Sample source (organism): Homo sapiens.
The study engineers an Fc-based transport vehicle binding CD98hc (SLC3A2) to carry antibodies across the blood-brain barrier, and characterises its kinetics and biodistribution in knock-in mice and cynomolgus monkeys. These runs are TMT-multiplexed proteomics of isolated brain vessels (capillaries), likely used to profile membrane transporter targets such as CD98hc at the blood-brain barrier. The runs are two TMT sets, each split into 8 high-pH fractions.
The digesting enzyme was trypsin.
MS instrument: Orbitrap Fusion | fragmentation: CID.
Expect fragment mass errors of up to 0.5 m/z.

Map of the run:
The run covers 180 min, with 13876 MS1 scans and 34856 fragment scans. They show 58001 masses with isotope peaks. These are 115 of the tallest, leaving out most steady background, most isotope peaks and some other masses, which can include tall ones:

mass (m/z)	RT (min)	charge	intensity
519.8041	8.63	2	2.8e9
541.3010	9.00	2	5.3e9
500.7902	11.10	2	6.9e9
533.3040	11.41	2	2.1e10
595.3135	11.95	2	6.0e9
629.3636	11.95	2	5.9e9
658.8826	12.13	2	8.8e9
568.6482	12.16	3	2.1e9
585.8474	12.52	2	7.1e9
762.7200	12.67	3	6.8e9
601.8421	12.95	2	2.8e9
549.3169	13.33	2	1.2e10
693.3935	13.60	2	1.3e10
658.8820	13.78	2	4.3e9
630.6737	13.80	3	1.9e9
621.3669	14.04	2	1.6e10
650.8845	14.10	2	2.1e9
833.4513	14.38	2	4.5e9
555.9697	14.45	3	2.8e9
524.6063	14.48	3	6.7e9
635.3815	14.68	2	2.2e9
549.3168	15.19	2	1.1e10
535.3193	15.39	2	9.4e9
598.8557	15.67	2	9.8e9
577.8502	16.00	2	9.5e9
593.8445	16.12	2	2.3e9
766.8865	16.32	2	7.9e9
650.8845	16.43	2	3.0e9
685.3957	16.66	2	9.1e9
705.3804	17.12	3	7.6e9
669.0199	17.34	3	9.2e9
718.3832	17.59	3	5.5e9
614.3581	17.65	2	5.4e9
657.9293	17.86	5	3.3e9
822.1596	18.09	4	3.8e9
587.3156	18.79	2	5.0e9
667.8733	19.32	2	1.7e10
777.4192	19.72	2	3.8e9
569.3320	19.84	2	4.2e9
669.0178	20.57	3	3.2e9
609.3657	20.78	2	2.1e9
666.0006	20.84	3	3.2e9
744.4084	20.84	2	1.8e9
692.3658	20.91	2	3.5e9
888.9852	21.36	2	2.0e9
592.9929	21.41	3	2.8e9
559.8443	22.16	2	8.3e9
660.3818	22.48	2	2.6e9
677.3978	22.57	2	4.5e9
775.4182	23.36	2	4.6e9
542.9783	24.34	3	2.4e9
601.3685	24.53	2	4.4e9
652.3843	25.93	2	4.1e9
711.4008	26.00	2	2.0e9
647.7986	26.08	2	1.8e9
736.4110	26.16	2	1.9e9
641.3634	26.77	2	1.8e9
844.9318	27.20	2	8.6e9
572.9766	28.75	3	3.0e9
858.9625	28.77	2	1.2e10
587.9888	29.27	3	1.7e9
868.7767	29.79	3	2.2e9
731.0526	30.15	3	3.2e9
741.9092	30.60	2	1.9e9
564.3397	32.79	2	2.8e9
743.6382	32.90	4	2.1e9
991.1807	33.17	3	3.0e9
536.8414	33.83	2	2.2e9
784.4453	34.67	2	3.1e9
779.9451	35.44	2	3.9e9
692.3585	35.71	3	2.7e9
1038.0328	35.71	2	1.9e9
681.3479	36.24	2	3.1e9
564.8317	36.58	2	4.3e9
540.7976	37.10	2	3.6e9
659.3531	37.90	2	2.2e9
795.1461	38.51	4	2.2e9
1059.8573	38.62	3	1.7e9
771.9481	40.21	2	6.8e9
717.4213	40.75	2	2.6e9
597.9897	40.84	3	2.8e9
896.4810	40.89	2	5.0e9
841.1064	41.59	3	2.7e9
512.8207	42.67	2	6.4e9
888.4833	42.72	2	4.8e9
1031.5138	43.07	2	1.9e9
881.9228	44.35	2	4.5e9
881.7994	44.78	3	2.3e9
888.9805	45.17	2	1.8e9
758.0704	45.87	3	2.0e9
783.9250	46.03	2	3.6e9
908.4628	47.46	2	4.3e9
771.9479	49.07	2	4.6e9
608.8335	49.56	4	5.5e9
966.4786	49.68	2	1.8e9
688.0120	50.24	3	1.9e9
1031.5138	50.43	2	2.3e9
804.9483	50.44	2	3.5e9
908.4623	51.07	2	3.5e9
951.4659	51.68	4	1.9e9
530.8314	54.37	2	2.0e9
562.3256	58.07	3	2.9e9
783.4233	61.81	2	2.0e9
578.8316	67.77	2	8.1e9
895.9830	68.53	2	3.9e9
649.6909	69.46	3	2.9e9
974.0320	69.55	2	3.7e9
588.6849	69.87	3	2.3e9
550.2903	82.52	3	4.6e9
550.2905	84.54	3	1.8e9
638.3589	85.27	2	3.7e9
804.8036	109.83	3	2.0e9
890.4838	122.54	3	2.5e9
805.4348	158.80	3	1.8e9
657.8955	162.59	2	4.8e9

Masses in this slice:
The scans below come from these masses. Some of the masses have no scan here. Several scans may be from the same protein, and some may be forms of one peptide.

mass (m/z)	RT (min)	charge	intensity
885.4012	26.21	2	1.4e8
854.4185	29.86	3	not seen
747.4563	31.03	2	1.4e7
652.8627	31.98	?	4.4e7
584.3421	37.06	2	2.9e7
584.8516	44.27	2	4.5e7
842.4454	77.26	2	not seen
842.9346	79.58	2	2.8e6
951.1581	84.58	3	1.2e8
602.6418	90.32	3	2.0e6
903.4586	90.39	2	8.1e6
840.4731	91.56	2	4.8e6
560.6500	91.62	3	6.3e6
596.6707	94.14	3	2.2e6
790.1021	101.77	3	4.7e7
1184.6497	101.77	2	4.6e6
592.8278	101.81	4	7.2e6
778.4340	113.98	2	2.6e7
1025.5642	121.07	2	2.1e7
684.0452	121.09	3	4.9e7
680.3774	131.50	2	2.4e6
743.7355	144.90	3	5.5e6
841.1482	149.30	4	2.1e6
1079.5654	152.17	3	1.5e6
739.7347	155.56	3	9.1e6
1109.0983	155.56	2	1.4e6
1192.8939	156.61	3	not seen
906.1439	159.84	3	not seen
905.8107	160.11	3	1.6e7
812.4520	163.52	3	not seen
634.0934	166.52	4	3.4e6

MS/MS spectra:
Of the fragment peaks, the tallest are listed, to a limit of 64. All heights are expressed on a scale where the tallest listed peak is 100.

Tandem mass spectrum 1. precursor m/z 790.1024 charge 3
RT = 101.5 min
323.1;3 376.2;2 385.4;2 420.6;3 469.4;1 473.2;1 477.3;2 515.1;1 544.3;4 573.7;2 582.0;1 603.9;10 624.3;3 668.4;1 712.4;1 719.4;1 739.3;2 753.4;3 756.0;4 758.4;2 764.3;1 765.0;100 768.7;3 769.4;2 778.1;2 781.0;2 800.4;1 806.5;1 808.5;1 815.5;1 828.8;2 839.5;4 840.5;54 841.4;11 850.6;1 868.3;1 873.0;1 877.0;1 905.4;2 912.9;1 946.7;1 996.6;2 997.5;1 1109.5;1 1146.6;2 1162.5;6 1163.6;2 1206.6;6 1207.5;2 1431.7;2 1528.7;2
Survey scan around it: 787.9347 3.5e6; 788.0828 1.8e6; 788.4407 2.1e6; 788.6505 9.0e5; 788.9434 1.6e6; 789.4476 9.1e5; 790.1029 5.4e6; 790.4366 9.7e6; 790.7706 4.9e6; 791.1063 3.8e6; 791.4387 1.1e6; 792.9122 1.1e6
Top candidate: (+229.16)-ATAAPAGAPPQPQDLEFTK(+229.16) [99%]
From: Cytochrome b-c1 complex subunit 2, mitochondrial (UQCRC2, P22695)
Assignments:
376.2 y1
420.6 b8^2
477.3 y2
544.3 b4
603.9 y8^2
624.3 y3
753.4 y4
756.0 y11-H2O^2
765.0 y11^2
840.5 b8
841.4 b8 13C
1162.5 b11
1163.6 b11 13C
1206.6 y8
1207.5 y8 13C
1431.7 y10
1528.7 y11

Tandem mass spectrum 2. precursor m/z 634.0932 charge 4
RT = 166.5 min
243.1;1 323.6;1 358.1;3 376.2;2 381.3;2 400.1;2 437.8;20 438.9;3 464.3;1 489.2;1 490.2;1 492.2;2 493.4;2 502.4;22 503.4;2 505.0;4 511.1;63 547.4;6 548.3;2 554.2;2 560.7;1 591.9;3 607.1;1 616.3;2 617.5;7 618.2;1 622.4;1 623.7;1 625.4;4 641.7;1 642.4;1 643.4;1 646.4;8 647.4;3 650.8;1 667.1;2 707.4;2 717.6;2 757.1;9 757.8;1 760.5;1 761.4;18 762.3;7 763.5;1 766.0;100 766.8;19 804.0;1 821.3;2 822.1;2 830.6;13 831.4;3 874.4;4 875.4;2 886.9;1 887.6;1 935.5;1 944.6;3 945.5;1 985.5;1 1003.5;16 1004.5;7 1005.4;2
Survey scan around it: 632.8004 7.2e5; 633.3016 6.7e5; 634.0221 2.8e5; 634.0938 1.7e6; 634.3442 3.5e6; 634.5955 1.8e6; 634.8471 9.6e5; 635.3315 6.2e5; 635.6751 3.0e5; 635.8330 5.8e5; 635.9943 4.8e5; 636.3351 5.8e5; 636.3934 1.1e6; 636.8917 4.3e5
Top candidate: (+229.16)-AVFVDLEPTVIDEIRN(+0.98)GPYR [90%]
From: Tubulin alpha-4A chain (TUBA4A, P68366)
Assignments:
437.8 b6^2
502.4 b7^2
511.1 y13^3
547.4 b3
548.3 b3 13C
617.5 y10^2
646.4 b4
647.4 b4 13C
667.1 y11^2
757.1 y13-H2O^2
761.4 b5
762.3 b5 13C
766.0 y13^2
830.6 y14^2
874.4 b6
875.4 b6 13C
944.6 y16^2
1003.5 b7
1004.5 b7 13C

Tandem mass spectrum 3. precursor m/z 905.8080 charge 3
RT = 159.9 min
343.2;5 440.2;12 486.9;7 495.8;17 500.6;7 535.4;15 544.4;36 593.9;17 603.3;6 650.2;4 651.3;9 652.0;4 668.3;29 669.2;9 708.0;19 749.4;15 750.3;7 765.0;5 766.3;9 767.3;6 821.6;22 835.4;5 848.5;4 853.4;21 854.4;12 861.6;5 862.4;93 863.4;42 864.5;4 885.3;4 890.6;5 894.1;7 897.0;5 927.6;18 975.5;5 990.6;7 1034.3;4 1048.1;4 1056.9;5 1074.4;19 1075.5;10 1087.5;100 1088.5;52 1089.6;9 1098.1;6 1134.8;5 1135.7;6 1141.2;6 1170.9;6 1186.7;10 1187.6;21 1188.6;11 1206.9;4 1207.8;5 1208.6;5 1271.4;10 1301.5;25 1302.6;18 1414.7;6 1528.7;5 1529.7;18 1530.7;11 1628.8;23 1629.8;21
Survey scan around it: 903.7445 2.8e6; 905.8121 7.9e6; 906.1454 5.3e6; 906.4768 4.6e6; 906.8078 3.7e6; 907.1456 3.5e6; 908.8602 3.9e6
Top candidate: (+229.16)-IYNEIPDINLDVPHSYSVLER [99%]
From: Programmed cell death protein 4 (PDCD4, Q53EL6)
Assignments:
343.2 b1
495.8 y8^2
544.4 y9^2
593.9 y10^2
651.3 y11^2
708.0 y12^2 or b10^2
749.4 b4
750.3 b4 13C
765.0 y13^2
766.3 y6
821.6 y14^2
835.4 y7-H2O
853.4 y7
854.4 y7 13C
862.4 b5
927.6 y16^2
1048.1 b16-H2O^2
1056.9 b16^2
1074.4 b7
1075.5 b7 13C
1087.5 y9
1088.5 y9 13C
1141.2 b18-H2O^2
1186.7 y10
1187.6 b8
1188.6 b8 13C
1271.4 b20^2
1301.5 y11 or b9
1528.7 y13
1529.7 b11
1530.7 b11 13C
1628.8 b12
1629.8 b12 13C

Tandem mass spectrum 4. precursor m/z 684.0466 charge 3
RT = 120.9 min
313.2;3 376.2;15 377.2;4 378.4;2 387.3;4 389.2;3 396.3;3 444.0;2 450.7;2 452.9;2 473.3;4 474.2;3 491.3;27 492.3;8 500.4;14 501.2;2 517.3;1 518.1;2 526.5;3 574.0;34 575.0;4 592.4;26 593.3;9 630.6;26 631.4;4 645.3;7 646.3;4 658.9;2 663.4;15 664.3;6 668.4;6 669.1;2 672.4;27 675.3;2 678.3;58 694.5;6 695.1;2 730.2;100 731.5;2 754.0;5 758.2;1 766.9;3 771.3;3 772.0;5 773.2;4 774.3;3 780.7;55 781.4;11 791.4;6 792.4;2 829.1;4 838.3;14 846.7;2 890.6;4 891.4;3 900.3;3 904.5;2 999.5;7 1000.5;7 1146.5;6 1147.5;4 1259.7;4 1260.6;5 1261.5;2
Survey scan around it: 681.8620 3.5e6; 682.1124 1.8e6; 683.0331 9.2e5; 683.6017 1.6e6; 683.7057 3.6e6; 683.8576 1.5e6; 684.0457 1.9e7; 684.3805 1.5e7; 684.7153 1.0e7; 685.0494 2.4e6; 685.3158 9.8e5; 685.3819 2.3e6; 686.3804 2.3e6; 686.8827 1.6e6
Top candidate: (+229.16)-LEQGENVFLQATDK(+229.16) [99%]
From: Complement C1q subcomponent subunit B (C1QB, P02746)
Assignments:
376.2 y1
377.2 y1 13C
396.3 y5^2
473.3 y2-H2O
491.3 y2
492.3 y2 13C
500.4 b7^2
574.0 b8^2
592.4 y3
593.3 y3 13C
630.6 b9^2
645.3 y4-H2O
646.3 y4-H2O 13C
663.4 y4
664.3 y4 13C
678.3 p-H2O^3
694.5 b10^2
730.2 b11^2
780.7 b12^2
781.4 y12-NH3^2 or y12-H2O^2
791.4 y5
792.4 y5 13C
838.3 b13^2
904.5 y6
999.5 b7
1146.5 b8
1147.5 b8 13C
1259.7 b9

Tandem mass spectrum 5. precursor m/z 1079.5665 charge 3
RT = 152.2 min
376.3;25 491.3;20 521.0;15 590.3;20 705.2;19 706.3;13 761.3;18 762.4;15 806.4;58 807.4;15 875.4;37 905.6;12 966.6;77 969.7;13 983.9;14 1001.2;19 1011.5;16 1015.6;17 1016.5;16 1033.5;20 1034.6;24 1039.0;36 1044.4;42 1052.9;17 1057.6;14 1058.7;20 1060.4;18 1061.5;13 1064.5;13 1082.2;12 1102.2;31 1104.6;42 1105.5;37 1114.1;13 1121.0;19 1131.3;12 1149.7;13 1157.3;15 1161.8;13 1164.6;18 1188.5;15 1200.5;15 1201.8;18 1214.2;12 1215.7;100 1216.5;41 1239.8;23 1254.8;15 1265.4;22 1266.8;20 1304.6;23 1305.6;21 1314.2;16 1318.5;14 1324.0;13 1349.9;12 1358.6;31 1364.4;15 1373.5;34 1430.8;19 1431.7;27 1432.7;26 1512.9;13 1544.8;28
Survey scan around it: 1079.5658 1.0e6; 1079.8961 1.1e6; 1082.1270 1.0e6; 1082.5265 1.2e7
Top candidate: (+229.16)-TSETINPTDGSVIC(+57.02)QVSLAQVTDVDK(+229.16) at M+1 [99%]
From: Cytosolic 10-formyltetrahydrofolate dehydrogenase (ALDH1L1, O75891)
Assignments:
376.3 y1
491.3 y2
590.3 y3
705.2 y4
761.3 b5
806.4 y5
807.4 y5 13C
875.4 b6
905.6 y6
966.6 b16^2
1001.2 b17-H2O^2
1015.6 y17-H2O^2 or y7-H2O
1033.5 y7
1057.6 b18-H2O^2
1082.2 y18^2
1102.2 b19^2
1104.6 y8
1105.5 y8 13C
1157.3 b20-H2O^2
1188.5 b9
1215.7 b21^2
1304.6 y10 or a11
1324.0 b23^2
1364.4 b24-H2O^2
1373.5 b24^2
1430.8 b25^2
1431.7 b12
1432.7 b12 13C
1544.8 b13

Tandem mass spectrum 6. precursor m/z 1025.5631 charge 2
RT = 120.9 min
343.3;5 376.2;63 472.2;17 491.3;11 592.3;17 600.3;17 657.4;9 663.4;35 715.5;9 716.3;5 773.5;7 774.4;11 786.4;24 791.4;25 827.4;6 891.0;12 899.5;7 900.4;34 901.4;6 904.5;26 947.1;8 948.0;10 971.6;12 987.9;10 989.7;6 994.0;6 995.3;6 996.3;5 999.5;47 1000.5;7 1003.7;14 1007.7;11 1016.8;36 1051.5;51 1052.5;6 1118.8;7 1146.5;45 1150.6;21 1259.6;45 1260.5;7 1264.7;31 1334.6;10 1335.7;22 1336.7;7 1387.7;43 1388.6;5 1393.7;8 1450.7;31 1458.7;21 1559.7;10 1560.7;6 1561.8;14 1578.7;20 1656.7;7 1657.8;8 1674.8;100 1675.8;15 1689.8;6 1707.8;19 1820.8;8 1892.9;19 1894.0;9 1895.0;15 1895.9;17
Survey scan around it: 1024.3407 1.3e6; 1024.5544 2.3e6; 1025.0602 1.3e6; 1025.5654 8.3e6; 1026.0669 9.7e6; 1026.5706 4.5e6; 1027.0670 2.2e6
The same neutral mass as scan 4, at another charge and at about the same time. The peaks in common include that scan's b8, b9, y1, y2, y3, y4, y5 and y6.
Top candidate: (+229.16)-LEQGENVFLQATDK(+229.16) [99%]
From: Complement C1q subcomponent subunit B (C1QB, P02746)
Assignments:
343.3 b1
376.2 y1
472.2 b2
491.3 y2
592.3 y3
600.3 b3
657.4 b4
663.4 y4
773.5 y5-H2O
774.4 y5-NH3
786.4 b5
791.4 y5
900.4 b6
901.4 b6 13C
904.5 y6
999.5 b7
1000.5 b7 13C
1016.8 p-H2O^2
1051.5 y7
1052.5 y7 13C
1146.5 b8
1150.6 y8
1259.6 b9
1260.5 b9 13C
1264.7 y9
1387.7 b10
1388.6 b10 13C
1393.7 y10
1450.7 y11
1458.7 b11
1559.7 b12
1561.8 y12-NH3
1578.7 y12
1656.7 b13-H2O
1674.8 b13
1675.8 b13 13C
1689.8 y13-H2O
1707.8 y13

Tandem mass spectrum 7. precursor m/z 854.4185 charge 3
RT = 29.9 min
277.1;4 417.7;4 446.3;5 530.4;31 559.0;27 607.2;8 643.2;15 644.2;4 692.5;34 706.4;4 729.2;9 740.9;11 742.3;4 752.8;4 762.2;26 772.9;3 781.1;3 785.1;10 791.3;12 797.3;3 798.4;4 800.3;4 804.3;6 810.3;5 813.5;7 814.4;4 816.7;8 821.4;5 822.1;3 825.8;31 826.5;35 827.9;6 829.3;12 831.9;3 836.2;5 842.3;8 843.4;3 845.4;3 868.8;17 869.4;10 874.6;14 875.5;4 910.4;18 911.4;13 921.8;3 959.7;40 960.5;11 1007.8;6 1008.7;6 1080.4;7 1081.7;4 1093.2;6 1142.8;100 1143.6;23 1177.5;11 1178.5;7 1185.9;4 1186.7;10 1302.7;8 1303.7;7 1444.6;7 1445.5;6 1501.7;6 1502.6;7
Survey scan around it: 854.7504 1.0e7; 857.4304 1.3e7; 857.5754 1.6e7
Top candidate: unassigned

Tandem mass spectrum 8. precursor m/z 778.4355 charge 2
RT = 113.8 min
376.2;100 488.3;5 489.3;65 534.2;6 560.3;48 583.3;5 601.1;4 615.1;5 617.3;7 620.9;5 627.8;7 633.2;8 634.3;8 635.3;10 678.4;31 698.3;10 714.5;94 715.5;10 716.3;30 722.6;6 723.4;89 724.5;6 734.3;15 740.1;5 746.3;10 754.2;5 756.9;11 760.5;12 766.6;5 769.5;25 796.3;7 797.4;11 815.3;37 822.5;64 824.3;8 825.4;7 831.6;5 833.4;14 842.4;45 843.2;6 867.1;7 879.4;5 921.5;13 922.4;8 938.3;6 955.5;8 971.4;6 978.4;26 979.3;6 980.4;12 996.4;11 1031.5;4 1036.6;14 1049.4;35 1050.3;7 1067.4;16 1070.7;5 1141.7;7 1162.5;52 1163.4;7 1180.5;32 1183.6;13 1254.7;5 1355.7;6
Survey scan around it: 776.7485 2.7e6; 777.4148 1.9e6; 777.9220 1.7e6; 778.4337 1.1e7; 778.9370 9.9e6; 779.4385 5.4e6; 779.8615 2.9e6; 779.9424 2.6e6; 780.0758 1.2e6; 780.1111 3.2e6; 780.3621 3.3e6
Top candidate: WEVADLQPQLK(+229.16) [99%]
From: Cytochrome b-c1 complex subunit 2, mitochondrial (UQCRC2, P22695)
Assignments:
376.2 y1
489.3 y2
583.3 b5-H2O
601.1 b5
617.3 y3
620.9 y9^2
714.5 y4
715.5 y4 13C
769.5 p-H2O^2
824.3 b7-H2O
842.4 b7 or y5
921.5 b8-H2O
955.5 y6
1049.4 b9-H2O
1050.3 b9-H2O 13C
1067.4 b9
1070.7 y7
1141.7 y8
1162.5 b10-H2O
1163.4 b10-H2O 13C
1180.5 b10

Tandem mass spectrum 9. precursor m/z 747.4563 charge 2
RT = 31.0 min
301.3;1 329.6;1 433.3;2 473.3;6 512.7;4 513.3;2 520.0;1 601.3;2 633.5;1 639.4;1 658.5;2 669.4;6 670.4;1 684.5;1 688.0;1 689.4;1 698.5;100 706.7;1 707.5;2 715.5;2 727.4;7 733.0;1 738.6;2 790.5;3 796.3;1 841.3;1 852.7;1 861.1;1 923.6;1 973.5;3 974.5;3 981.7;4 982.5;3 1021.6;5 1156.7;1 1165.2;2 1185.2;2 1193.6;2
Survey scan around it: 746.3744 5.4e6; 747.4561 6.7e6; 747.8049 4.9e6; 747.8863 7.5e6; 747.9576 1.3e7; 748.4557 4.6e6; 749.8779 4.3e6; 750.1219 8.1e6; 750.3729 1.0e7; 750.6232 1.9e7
Top candidate: no confident match

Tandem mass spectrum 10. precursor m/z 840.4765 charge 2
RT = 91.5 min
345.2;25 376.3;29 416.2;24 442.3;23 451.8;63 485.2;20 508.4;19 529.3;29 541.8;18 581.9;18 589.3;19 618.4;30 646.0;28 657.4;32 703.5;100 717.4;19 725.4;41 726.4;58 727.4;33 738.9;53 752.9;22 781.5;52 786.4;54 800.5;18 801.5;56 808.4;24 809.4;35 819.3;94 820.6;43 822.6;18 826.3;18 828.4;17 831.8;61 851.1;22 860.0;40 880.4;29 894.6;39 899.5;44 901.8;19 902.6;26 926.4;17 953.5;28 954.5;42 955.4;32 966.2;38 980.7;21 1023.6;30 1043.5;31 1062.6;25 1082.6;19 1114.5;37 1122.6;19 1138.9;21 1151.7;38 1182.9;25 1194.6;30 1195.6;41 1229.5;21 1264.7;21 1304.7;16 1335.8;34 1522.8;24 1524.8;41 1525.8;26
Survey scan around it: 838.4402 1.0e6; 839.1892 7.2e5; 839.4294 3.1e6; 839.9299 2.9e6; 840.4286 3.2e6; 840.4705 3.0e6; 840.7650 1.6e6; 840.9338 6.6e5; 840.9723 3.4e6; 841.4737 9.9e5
Top candidate: (+229.16)-DALQEIYNQK(+229.16) [99%]
From: 1-acyl-sn-glycerol-3-phosphate acyltransferase gamma (AGPAT3, Q9NRZ7)
Assignments:
345.2 b1
376.3 y1
416.2 b2
529.3 b3
618.4 y3
657.4 b4
781.5 y4
786.4 b5
831.8 p-H2O^2
894.6 y5
899.5 b6
1023.6 y6
1062.6 b7
1151.7 y7
1264.7 y8
1304.7 b9
1335.8 y9

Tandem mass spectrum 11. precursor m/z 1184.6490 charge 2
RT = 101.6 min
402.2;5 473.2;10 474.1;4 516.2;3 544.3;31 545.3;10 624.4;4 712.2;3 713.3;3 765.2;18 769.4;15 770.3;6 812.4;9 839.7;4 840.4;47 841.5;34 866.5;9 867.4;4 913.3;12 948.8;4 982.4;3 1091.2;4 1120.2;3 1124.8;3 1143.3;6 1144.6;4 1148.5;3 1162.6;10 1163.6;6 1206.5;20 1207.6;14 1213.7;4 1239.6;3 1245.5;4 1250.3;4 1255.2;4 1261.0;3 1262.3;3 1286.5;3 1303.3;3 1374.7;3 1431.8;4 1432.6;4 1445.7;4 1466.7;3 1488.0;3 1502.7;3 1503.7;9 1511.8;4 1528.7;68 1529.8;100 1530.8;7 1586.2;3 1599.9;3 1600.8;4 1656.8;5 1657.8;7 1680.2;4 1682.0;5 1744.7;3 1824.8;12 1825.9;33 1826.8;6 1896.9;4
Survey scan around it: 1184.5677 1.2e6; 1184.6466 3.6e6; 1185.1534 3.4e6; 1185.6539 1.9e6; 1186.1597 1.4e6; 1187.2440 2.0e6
Same neutral mass as scan 1, in a different charge state and at about the same time. Shared peaks include that scan's b4, b8, b11, y3, y8, y10, y11 and y11^2.
Top candidate: (+229.16)-ATAAPAGAPPQPQDLEFTK(+229.16) [99%]
From: Cytochrome b-c1 complex subunit 2, mitochondrial (UQCRC2, P22695)
Assignments:
402.2 b2
473.2 b3
474.1 b3 13C
516.2 a4
544.3 b4
545.3 b4 13C
624.4 y3
712.2 b6
765.2 y11^2
769.4 b7
770.3 b7 13C
812.4 a8
840.4 b8
866.5 y5
867.4 y5 13C
913.3 y15^2
1144.6 b11-H2O
1162.6 b11
1163.6 b11 13C
1206.5 y8
1207.6 y8 13C
1431.8 y10
1432.6 y10 13C
1502.7 b14
1511.8 y11-NH3
1528.7 y11
1599.9 y12
1656.8 y13
1744.7 b16
1824.8 y15

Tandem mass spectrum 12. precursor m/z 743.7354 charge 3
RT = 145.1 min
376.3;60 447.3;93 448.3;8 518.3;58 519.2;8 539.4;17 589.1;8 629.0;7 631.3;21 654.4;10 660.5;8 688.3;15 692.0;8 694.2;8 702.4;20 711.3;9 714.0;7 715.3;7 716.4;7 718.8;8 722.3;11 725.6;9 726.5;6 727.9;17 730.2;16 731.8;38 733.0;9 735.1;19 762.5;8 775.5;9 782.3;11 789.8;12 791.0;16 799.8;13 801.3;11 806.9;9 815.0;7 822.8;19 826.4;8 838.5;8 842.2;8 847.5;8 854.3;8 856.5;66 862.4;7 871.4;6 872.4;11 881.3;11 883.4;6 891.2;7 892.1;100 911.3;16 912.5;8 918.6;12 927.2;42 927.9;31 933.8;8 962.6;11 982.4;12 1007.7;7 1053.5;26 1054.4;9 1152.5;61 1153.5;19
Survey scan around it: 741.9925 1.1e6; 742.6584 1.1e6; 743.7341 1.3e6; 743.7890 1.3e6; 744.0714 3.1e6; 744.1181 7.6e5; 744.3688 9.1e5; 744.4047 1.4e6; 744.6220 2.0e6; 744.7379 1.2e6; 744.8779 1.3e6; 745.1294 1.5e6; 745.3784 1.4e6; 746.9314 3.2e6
Top candidate: SQGPLEVAEAAVSQSSGLAAK(+229.16) [99%]
From: Core histone macro-H2A.2 (MACROH2A2, Q9P0M6)
Assignments:
376.3 y1
447.3 y2
448.3 y2 13C
518.3 y3
519.2 y3 13C
539.4 y9^2
589.1 y10^2
631.3 y4
688.3 y5
711.3 b7
715.3 y13-H2O^2
718.8 b15-H2O^2
727.9 b15^2
762.5 b16-H2O^2
775.5 y6
782.3 b8
791.0 b17-H2O^2
799.8 b17^2
847.5 b18-H2O^2
856.5 b18^2
862.4 y7
892.1 b19^2
911.3 b9
912.5 b9 13C
918.6 b20-H2O^2
927.2 b20^2
982.4 b10
1007.7 y19^2
1053.5 b11
1054.4 b11 13C
1152.5 b12
1153.5 b12 13C

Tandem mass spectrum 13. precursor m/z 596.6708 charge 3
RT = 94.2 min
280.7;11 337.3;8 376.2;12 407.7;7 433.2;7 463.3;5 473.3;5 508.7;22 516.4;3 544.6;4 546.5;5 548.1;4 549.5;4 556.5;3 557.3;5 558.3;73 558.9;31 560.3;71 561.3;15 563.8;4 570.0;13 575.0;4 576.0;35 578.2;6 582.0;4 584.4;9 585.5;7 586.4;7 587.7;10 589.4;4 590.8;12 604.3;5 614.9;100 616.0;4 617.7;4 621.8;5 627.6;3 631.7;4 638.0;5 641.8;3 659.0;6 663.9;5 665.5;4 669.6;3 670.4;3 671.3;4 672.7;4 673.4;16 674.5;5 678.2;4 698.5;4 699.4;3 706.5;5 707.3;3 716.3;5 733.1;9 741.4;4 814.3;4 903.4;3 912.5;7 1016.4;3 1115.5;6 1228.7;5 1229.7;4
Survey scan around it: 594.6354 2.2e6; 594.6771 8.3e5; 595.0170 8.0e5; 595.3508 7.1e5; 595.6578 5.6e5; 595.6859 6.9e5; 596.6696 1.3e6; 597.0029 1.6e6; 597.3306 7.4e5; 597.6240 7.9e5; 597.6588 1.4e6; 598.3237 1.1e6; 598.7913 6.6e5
Top candidate: (+229.16)-APDM(+15.99)DQLVLPSK(+229.16) [99%]
From: Mitochondrial amidoxime reducing component 2 (MTARC2, Q969Z3)
Assignments:
280.7 y3^2
376.2 y1
463.3 y2
508.7 b7^2
558.3 b8^2
560.3 y3
561.3 y3 13C
590.8 p-H2O^3
614.9 b9^2
673.4 y4
674.5 y4 13C
903.4 b6
1016.4 b7
1115.5 b8
1228.7 b9
1229.7 b9 13C

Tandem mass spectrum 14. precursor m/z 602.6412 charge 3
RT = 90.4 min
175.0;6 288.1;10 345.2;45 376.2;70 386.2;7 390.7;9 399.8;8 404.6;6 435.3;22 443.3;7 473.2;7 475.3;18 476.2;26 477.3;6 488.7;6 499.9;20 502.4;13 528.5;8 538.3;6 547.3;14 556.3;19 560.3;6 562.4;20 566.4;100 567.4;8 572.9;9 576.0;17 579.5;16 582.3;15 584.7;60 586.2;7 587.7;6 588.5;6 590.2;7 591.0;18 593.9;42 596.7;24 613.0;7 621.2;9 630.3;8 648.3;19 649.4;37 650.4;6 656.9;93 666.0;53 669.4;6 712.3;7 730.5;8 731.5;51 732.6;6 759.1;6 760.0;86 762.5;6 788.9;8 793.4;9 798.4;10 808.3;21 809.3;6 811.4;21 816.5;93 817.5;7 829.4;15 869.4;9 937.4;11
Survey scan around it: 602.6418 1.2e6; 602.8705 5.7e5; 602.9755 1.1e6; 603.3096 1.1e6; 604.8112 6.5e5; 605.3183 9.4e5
Top candidate: (+229.16)-GVPVSEAEC(+57.02)TAMGLR [99%]
From: Mitochondrial amidoxime reducing component 2 (MTARC2, Q969Z3) (or a close relative)
Assignments:
175.0 y1
288.1 y2
345.2 y3
386.2 b2
404.6 y7^2
435.3 b7^2
476.2 y4
477.3 y4 13C
499.9 b8^2
547.3 y5
582.3 b4
596.7 p-H2O^3
613.0 y11^2
648.3 y6
656.9 b11-H2O^2
666.0 b11^2
669.4 b5
731.5 b12^2
760.0 b13^2
798.4 b6
808.3 y7
809.3 y7 13C
816.5 b14^2
869.4 b7
937.4 y8

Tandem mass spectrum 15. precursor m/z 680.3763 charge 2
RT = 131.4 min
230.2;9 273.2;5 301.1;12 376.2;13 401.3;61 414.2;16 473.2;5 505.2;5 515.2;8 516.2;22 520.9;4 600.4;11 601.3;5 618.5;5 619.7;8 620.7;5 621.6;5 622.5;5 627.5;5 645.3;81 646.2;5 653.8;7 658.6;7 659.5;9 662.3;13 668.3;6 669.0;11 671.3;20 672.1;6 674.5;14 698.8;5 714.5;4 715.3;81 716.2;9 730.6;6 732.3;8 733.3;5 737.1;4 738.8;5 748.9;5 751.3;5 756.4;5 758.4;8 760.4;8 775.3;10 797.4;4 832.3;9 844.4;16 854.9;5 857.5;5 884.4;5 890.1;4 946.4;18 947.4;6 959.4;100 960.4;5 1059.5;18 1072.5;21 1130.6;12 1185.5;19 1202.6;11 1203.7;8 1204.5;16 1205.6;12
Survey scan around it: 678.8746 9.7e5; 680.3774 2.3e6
Top candidate: (+229.16)-ALWDEDLLR [99%]
From: StAR-related lipid transfer protein 8 (STARD8, Q92502)
Assignments:
273.2 a1
301.1 b1
401.3 y3
414.2 b2
516.2 y4
600.4 b3
601.3 b3 13C
645.3 y5
646.2 y5 13C
671.3 p-H2O^2
715.3 b4
716.2 b4 13C
760.4 y6
844.4 b5
946.4 y7
947.4 y7 13C
959.4 b6
960.4 b6 13C
1059.5 y8
1072.5 b7
1185.5 b8

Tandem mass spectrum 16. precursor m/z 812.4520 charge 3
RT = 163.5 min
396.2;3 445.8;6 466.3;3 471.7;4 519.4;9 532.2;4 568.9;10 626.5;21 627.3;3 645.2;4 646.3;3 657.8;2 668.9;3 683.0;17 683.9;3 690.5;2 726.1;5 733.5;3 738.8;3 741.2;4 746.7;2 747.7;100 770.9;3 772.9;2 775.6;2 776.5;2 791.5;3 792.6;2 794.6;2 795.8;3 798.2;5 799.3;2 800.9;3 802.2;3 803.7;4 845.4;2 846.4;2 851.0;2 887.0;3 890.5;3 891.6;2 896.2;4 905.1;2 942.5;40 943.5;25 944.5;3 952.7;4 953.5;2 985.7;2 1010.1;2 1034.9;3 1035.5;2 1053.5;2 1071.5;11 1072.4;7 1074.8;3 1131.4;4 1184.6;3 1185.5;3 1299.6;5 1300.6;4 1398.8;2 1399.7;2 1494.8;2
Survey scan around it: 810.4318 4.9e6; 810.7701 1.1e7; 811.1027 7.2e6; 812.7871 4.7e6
Top candidate: (+229.16)-HVPR(+0.98)AVFVDLEPTVIDEIR [80%]; alternatively another sequence or form [20%]
From: Tubulin alpha-4A chain (TUBA4A, P68366), if the peptide is right
Assignments:
396.2 b5^2
445.8 b6^2
466.3 b2
471.7 y8^2
519.4 b7^2
532.2 y4
568.9 b8^2
626.5 b9^2
645.2 y5
683.0 b10^2
747.7 b11^2
791.5 b5
795.8 b12^2
845.4 y7
887.0 b14-H2O^2
890.5 b6
891.6 b6 13C
942.5 y8
943.5 y8 13C
952.7 b15^2
1010.1 b16^2
1071.5 y9
1072.4 y9 13C
1074.8 b17^2
1184.6 y10
1299.6 y11
1300.6 y11 13C
1398.8 y12
1399.7 y12 13C

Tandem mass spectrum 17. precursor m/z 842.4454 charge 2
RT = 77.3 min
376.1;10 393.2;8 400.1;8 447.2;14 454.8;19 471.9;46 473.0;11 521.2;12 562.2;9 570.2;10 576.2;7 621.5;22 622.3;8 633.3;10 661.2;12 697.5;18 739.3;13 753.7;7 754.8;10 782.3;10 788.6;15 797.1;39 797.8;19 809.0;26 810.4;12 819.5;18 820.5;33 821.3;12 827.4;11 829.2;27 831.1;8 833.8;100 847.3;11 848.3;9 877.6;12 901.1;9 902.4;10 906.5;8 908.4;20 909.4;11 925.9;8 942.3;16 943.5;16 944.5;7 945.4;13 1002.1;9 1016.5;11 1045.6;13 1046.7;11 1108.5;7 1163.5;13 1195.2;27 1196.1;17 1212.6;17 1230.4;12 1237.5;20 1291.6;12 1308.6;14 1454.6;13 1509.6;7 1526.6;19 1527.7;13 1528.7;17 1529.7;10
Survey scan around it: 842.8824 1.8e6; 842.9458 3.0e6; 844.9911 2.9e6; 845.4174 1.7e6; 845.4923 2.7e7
Top candidate: (+229.16)-YQFNYYEAK(+229.16) [99%]
From: Hyaluronan and proteoglycan link protein 2 (HAPLN2, Q9GZV7)
Assignments:
376.1 y1
393.2 b1
447.2 y2
521.2 b2
576.2 y3
739.3 y4
782.3 b4
833.8 p-H2O^2
902.4 y5
945.4 b5
1016.5 y6
1108.5 b6
1163.5 y7
1237.5 b7
1291.6 y8
1308.6 b8

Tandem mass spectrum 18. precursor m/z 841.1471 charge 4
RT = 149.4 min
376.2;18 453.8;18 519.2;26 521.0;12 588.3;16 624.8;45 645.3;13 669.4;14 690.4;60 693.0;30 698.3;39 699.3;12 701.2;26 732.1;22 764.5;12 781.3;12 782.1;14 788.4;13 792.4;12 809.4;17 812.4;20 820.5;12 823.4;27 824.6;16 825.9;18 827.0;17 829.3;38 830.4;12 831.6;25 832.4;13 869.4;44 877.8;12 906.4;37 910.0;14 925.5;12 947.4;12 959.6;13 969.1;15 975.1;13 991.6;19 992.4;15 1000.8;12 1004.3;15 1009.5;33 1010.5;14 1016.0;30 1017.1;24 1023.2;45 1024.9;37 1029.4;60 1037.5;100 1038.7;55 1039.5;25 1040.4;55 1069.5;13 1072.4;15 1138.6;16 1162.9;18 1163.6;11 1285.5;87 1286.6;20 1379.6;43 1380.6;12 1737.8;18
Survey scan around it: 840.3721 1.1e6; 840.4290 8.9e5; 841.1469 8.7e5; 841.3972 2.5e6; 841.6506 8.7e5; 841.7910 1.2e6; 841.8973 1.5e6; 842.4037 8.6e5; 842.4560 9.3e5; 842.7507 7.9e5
Top candidate: (+229.16)-LYQSAGGMPGGMPGGFPGGGAPPSGGASSGPTIEE [90%]
From: Heat shock cognate 71 kDa protein (HSPA8, P11142)
Assignments:
588.3 y5
624.8 b11^2
645.3 y6
690.4 b12^2
792.4 b5
869.4 b16^2
906.4 b7
947.4 y10
975.1 b19^2
1004.3 y11
1009.5 a8
1037.5 b8
1038.7 b21^2
1285.5 y14
1286.6 y14 13C
1379.6 b12
1380.6 b12 13C
1737.8 b16

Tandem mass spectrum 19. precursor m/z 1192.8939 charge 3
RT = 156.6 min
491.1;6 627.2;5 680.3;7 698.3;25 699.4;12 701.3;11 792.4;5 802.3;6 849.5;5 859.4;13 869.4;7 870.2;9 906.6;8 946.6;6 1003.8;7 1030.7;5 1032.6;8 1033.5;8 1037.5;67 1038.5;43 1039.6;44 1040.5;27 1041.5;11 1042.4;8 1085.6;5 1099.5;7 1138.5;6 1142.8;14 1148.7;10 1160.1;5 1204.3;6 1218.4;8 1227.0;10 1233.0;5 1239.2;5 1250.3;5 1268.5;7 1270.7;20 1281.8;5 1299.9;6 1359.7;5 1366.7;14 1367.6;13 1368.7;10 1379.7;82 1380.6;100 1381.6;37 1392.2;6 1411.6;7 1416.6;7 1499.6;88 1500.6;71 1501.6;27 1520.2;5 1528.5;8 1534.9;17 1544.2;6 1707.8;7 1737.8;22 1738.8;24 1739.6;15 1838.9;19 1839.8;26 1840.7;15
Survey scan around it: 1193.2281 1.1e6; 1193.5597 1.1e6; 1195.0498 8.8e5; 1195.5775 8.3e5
Top candidate: (+229.16)-LYQSAGGMPGGMPGGFPGGGAPPSGGASSGPTIEEVD at M+1 [85%]; alternatively another sequence or form [15%]
From: Heat shock cognate 71 kDa protein (HSPA8, P11142)
Assignments:
491.1 y4
792.4 b5
802.3 y7
849.5 b6
859.4 y8
869.4 b16^2
906.6 b7
1033.5 y10
1037.5 b8
1038.5 b8 13C
1218.4 y13
1379.7 b12
1499.6 y16
1500.6 y16 13C
1737.8 b16
1738.8 b16 13C
1838.9 y21
1839.8 y21 13C

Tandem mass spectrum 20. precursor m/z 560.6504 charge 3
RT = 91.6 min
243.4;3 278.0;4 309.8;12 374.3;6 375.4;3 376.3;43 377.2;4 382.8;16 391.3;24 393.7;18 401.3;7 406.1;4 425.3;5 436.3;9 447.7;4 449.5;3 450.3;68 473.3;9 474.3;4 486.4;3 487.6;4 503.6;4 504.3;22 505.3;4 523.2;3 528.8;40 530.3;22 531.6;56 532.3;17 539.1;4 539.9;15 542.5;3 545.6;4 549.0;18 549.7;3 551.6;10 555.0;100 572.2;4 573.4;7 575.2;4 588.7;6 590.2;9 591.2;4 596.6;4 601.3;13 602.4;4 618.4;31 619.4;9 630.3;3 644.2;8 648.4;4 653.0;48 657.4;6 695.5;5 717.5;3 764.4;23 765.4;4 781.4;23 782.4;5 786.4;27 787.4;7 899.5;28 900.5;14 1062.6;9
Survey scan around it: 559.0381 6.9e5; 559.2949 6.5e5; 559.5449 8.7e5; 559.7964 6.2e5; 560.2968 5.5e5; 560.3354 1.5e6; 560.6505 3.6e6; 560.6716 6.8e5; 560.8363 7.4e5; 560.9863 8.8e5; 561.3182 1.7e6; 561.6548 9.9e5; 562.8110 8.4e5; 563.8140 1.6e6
Same neutral mass as scan 10, in a different charge state and at about the same time. Recurring here: scan 10's b4, b5, b6, b7, y1, y3 and y4.
Top candidate: (+229.16)-DALQEIYNQK(+229.16) [99%]
From: 1-acyl-sn-glycerol-3-phosphate acyltransferase gamma (AGPAT3, Q9NRZ7)
Assignments:
309.8 y3^2
376.3 y1
377.2 y1 13C
391.3 y4^2
393.7 b5^2
447.7 y5^2
450.3 b6^2
504.3 y2
505.3 y2 13C
531.6 b7^2
601.3 y3-NH3
602.4 y3-NH3 13C
618.4 y3
619.4 y3 13C
653.0 b9^2
657.4 b4
764.4 y4-NH3
765.4 y4-NH3 13C
781.4 y4
782.4 y4 13C
786.4 b5
787.4 b5 13C
899.5 b6
900.5 b6 13C
1062.6 b7

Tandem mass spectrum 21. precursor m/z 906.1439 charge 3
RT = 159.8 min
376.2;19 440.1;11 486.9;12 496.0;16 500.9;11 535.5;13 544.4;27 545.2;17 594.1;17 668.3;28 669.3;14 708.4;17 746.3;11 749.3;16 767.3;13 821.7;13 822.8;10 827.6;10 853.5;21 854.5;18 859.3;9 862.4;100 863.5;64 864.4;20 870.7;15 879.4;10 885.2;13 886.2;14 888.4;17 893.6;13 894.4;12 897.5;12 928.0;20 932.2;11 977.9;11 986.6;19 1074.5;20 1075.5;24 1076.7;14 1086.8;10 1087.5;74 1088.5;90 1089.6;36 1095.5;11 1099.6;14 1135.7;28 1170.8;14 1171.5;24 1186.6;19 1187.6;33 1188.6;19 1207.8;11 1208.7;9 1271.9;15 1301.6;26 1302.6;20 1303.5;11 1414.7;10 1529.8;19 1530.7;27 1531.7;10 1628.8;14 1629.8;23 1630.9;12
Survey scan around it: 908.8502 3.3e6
Against scan 3, the neutral mass is about 1.01 Da heavier. Recurring here: scan 3's b20^2, y7, y9, y9^2, y10, y10^2, y14^2 and y16^2.
Top candidate: (+229.16)-IYNEIPDIN(+0.98)LDVPHSYSVLER [85%]; alternatively another sequence or form [15%]
From: Programmed cell death protein 4 (PDCD4, Q53EL6)
Assignments:
544.4 y9^2
594.1 y10^2
749.3 b4
821.7 y14^2
853.5 y7
862.4 b5
863.5 b5 13C
879.4 y15^2
928.0 y16^2
1074.5 b7
1087.5 y9
1186.6 y10
1187.6 b8 or y20^2
1271.9 b20^2
1301.6 y11
1414.7 y12
1529.8 y13
1530.7 b11
1531.7 b11 13C
1629.8 b12
1630.9 b12 13C

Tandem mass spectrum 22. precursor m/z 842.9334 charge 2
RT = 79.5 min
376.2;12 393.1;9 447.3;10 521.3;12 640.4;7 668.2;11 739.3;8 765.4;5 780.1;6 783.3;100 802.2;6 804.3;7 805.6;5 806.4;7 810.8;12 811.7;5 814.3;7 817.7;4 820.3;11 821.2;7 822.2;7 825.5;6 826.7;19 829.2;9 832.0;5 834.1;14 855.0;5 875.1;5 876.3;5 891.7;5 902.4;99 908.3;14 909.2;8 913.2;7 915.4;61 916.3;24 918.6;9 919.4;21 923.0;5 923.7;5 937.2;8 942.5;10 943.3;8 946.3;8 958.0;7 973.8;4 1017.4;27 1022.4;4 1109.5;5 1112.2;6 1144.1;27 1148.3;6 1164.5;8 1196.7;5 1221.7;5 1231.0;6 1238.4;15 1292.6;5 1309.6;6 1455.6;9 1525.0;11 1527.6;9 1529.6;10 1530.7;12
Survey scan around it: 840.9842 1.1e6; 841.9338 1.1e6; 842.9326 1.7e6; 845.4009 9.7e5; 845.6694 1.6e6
Against scan 17, the neutral mass is about 0.98 Da heavier. Shared peaks include that scan's b1, b2, y1, y2, y4 and y5.
Top candidate: (+229.16)-YQFN(+0.98)YYEAK(+229.16) [99%]
From: Hyaluronan and proteoglycan link protein 2 (HAPLN2, Q9GZV7)
Assignments:
376.2 y1
393.1 b1
447.3 y2
521.3 b2
640.4 a3
668.2 b3
739.3 y4
765.4 b4-H2O
783.3 b4
834.1 p-H2O^2
902.4 y5
946.3 b5
1017.4 y6
1109.5 b6
1164.5 y7
1238.4 b7
1309.6 b8

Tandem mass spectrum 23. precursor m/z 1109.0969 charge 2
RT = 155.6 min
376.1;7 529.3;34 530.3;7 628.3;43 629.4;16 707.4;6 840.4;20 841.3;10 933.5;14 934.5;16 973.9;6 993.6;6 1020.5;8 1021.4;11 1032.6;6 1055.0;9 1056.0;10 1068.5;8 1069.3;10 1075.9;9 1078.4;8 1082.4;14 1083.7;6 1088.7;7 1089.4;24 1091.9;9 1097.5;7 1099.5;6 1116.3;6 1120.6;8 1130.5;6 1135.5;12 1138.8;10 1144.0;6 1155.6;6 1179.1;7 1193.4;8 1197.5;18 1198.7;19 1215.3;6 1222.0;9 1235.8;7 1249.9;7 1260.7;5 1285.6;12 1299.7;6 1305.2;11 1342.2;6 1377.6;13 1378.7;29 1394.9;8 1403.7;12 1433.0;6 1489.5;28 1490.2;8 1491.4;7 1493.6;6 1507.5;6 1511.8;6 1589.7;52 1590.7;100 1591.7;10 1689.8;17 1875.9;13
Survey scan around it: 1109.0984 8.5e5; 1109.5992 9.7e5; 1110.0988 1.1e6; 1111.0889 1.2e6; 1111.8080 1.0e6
Top candidate: (+229.16)-LWVPDEEVSPETMVK(+229.16) [99%]
From: Sister chromatid cohesion protein PDS5 homolog B (PDS5B, Q9NTI5)
Assignments:
376.1 y1
529.3 b2
530.3 b2 13C
628.3 b3
629.4 b3 13C
840.4 b5
841.3 b5 13C
933.5 y6
1020.5 y7
1197.5 b8
1377.6 y10
1493.6 b11-NH3
1589.7 y12

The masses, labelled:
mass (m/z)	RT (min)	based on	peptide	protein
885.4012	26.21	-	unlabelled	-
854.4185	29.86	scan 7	unlabelled	-
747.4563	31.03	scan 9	unlabelled	-
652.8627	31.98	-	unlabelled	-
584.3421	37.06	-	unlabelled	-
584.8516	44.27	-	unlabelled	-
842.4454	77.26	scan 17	(+229.16)-YQFNYYEAK(+229.16)	HAPLN2
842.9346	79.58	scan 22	(+229.16)-YQFN(+0.98)YYEAK(+229.16)	HAPLN2
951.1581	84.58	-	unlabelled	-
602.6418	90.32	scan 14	(+229.16)-GVPVSEAEC(+57.02)TAMGLR	MTARC2 (or a close relative)
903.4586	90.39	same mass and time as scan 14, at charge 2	(+229.16)-GVPVSEAEC(+57.02)TAMGLR	MTARC2 (or a close relative)
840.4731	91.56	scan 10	(+229.16)-DALQEIYNQK(+229.16)	AGPAT3
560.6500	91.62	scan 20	(+229.16)-DALQEIYNQK(+229.16)	AGPAT3
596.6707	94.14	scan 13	(+229.16)-APDM(+15.99)DQLVLPSK(+229.16)	MTARC2
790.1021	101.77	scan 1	(+229.16)-ATAAPAGAPPQPQDLEFTK(+229.16)	UQCRC2
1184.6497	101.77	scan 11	(+229.16)-ATAAPAGAPPQPQDLEFTK(+229.16)	UQCRC2
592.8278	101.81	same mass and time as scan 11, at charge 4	(+229.16)-ATAAPAGAPPQPQDLEFTK(+229.16)	UQCRC2
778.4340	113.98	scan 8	WEVADLQPQLK(+229.16)	UQCRC2
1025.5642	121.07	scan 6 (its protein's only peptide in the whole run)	(+229.16)-LEQGENVFLQATDK(+229.16)	C1QB (rests on one peptide)
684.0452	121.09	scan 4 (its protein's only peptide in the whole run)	(+229.16)-LEQGENVFLQATDK(+229.16)	C1QB (rests on one peptide)
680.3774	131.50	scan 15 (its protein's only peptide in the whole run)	(+229.16)-ALWDEDLLR	STARD8 (rests on one peptide)
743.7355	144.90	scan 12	SQGPLEVAEAAVSQSSGLAAK(+229.16)	MACROH2A2
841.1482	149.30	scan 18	(+229.16)-LYQSAGGMPGGMPGGFPGGGAPPSGGASSGPTIEE	HSPA8
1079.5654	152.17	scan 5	(+229.16)-TSETINPTDGSVIC(+57.02)QVSLAQVTDVDK(+229.16) at M+1	ALDH1L1
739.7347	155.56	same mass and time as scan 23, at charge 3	(+229.16)-LWVPDEEVSPETMVK(+229.16)	PDS5B
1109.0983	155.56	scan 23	(+229.16)-LWVPDEEVSPETMVK(+229.16)	PDS5B
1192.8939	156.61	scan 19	(+229.16)-LYQSAGGMPGGMPGGFPGGGAPPSGGASSGPTIEEVD at M+1	HSPA8
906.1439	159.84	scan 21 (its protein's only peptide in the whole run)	(+229.16)-IYNEIPDIN(+0.98)LDVPHSYSVLER	PDCD4 (rests on one peptide)
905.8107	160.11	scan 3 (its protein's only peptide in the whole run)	(+229.16)-IYNEIPDINLDVPHSYSVLER	PDCD4 (rests on one peptide)
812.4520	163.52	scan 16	(+229.16)-HVPR(+0.98)AVFVDLEPTVIDEIR (uncertain)	TUBA4A, if the peptide is right
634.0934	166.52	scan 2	(+229.16)-AVFVDLEPTVIDEIRN(+0.98)GPYR	TUBA4A

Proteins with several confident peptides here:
- Scans 1, 8 and 11: 2 peptides of Cytochrome b-c1 complex subunit 2, mitochondrial (UQCRC2, P22695). These scans cover residues 24-42 and 149-159 of its 453 residues.
- Scans 13 and 14: 2 peptides of Mitochondrial amidoxime reducing component 2 (MTARC2, Q969Z3). These scans cover residues 70-84 and 127-138 of its 335 residues. 1 of the peptides could also come from a close relative.
- Scans 18 and 19: 2 peptides of Heat shock cognate 71 kDa protein (HSPA8, P11142). These scans cover residues 610-646 of its 646 residues.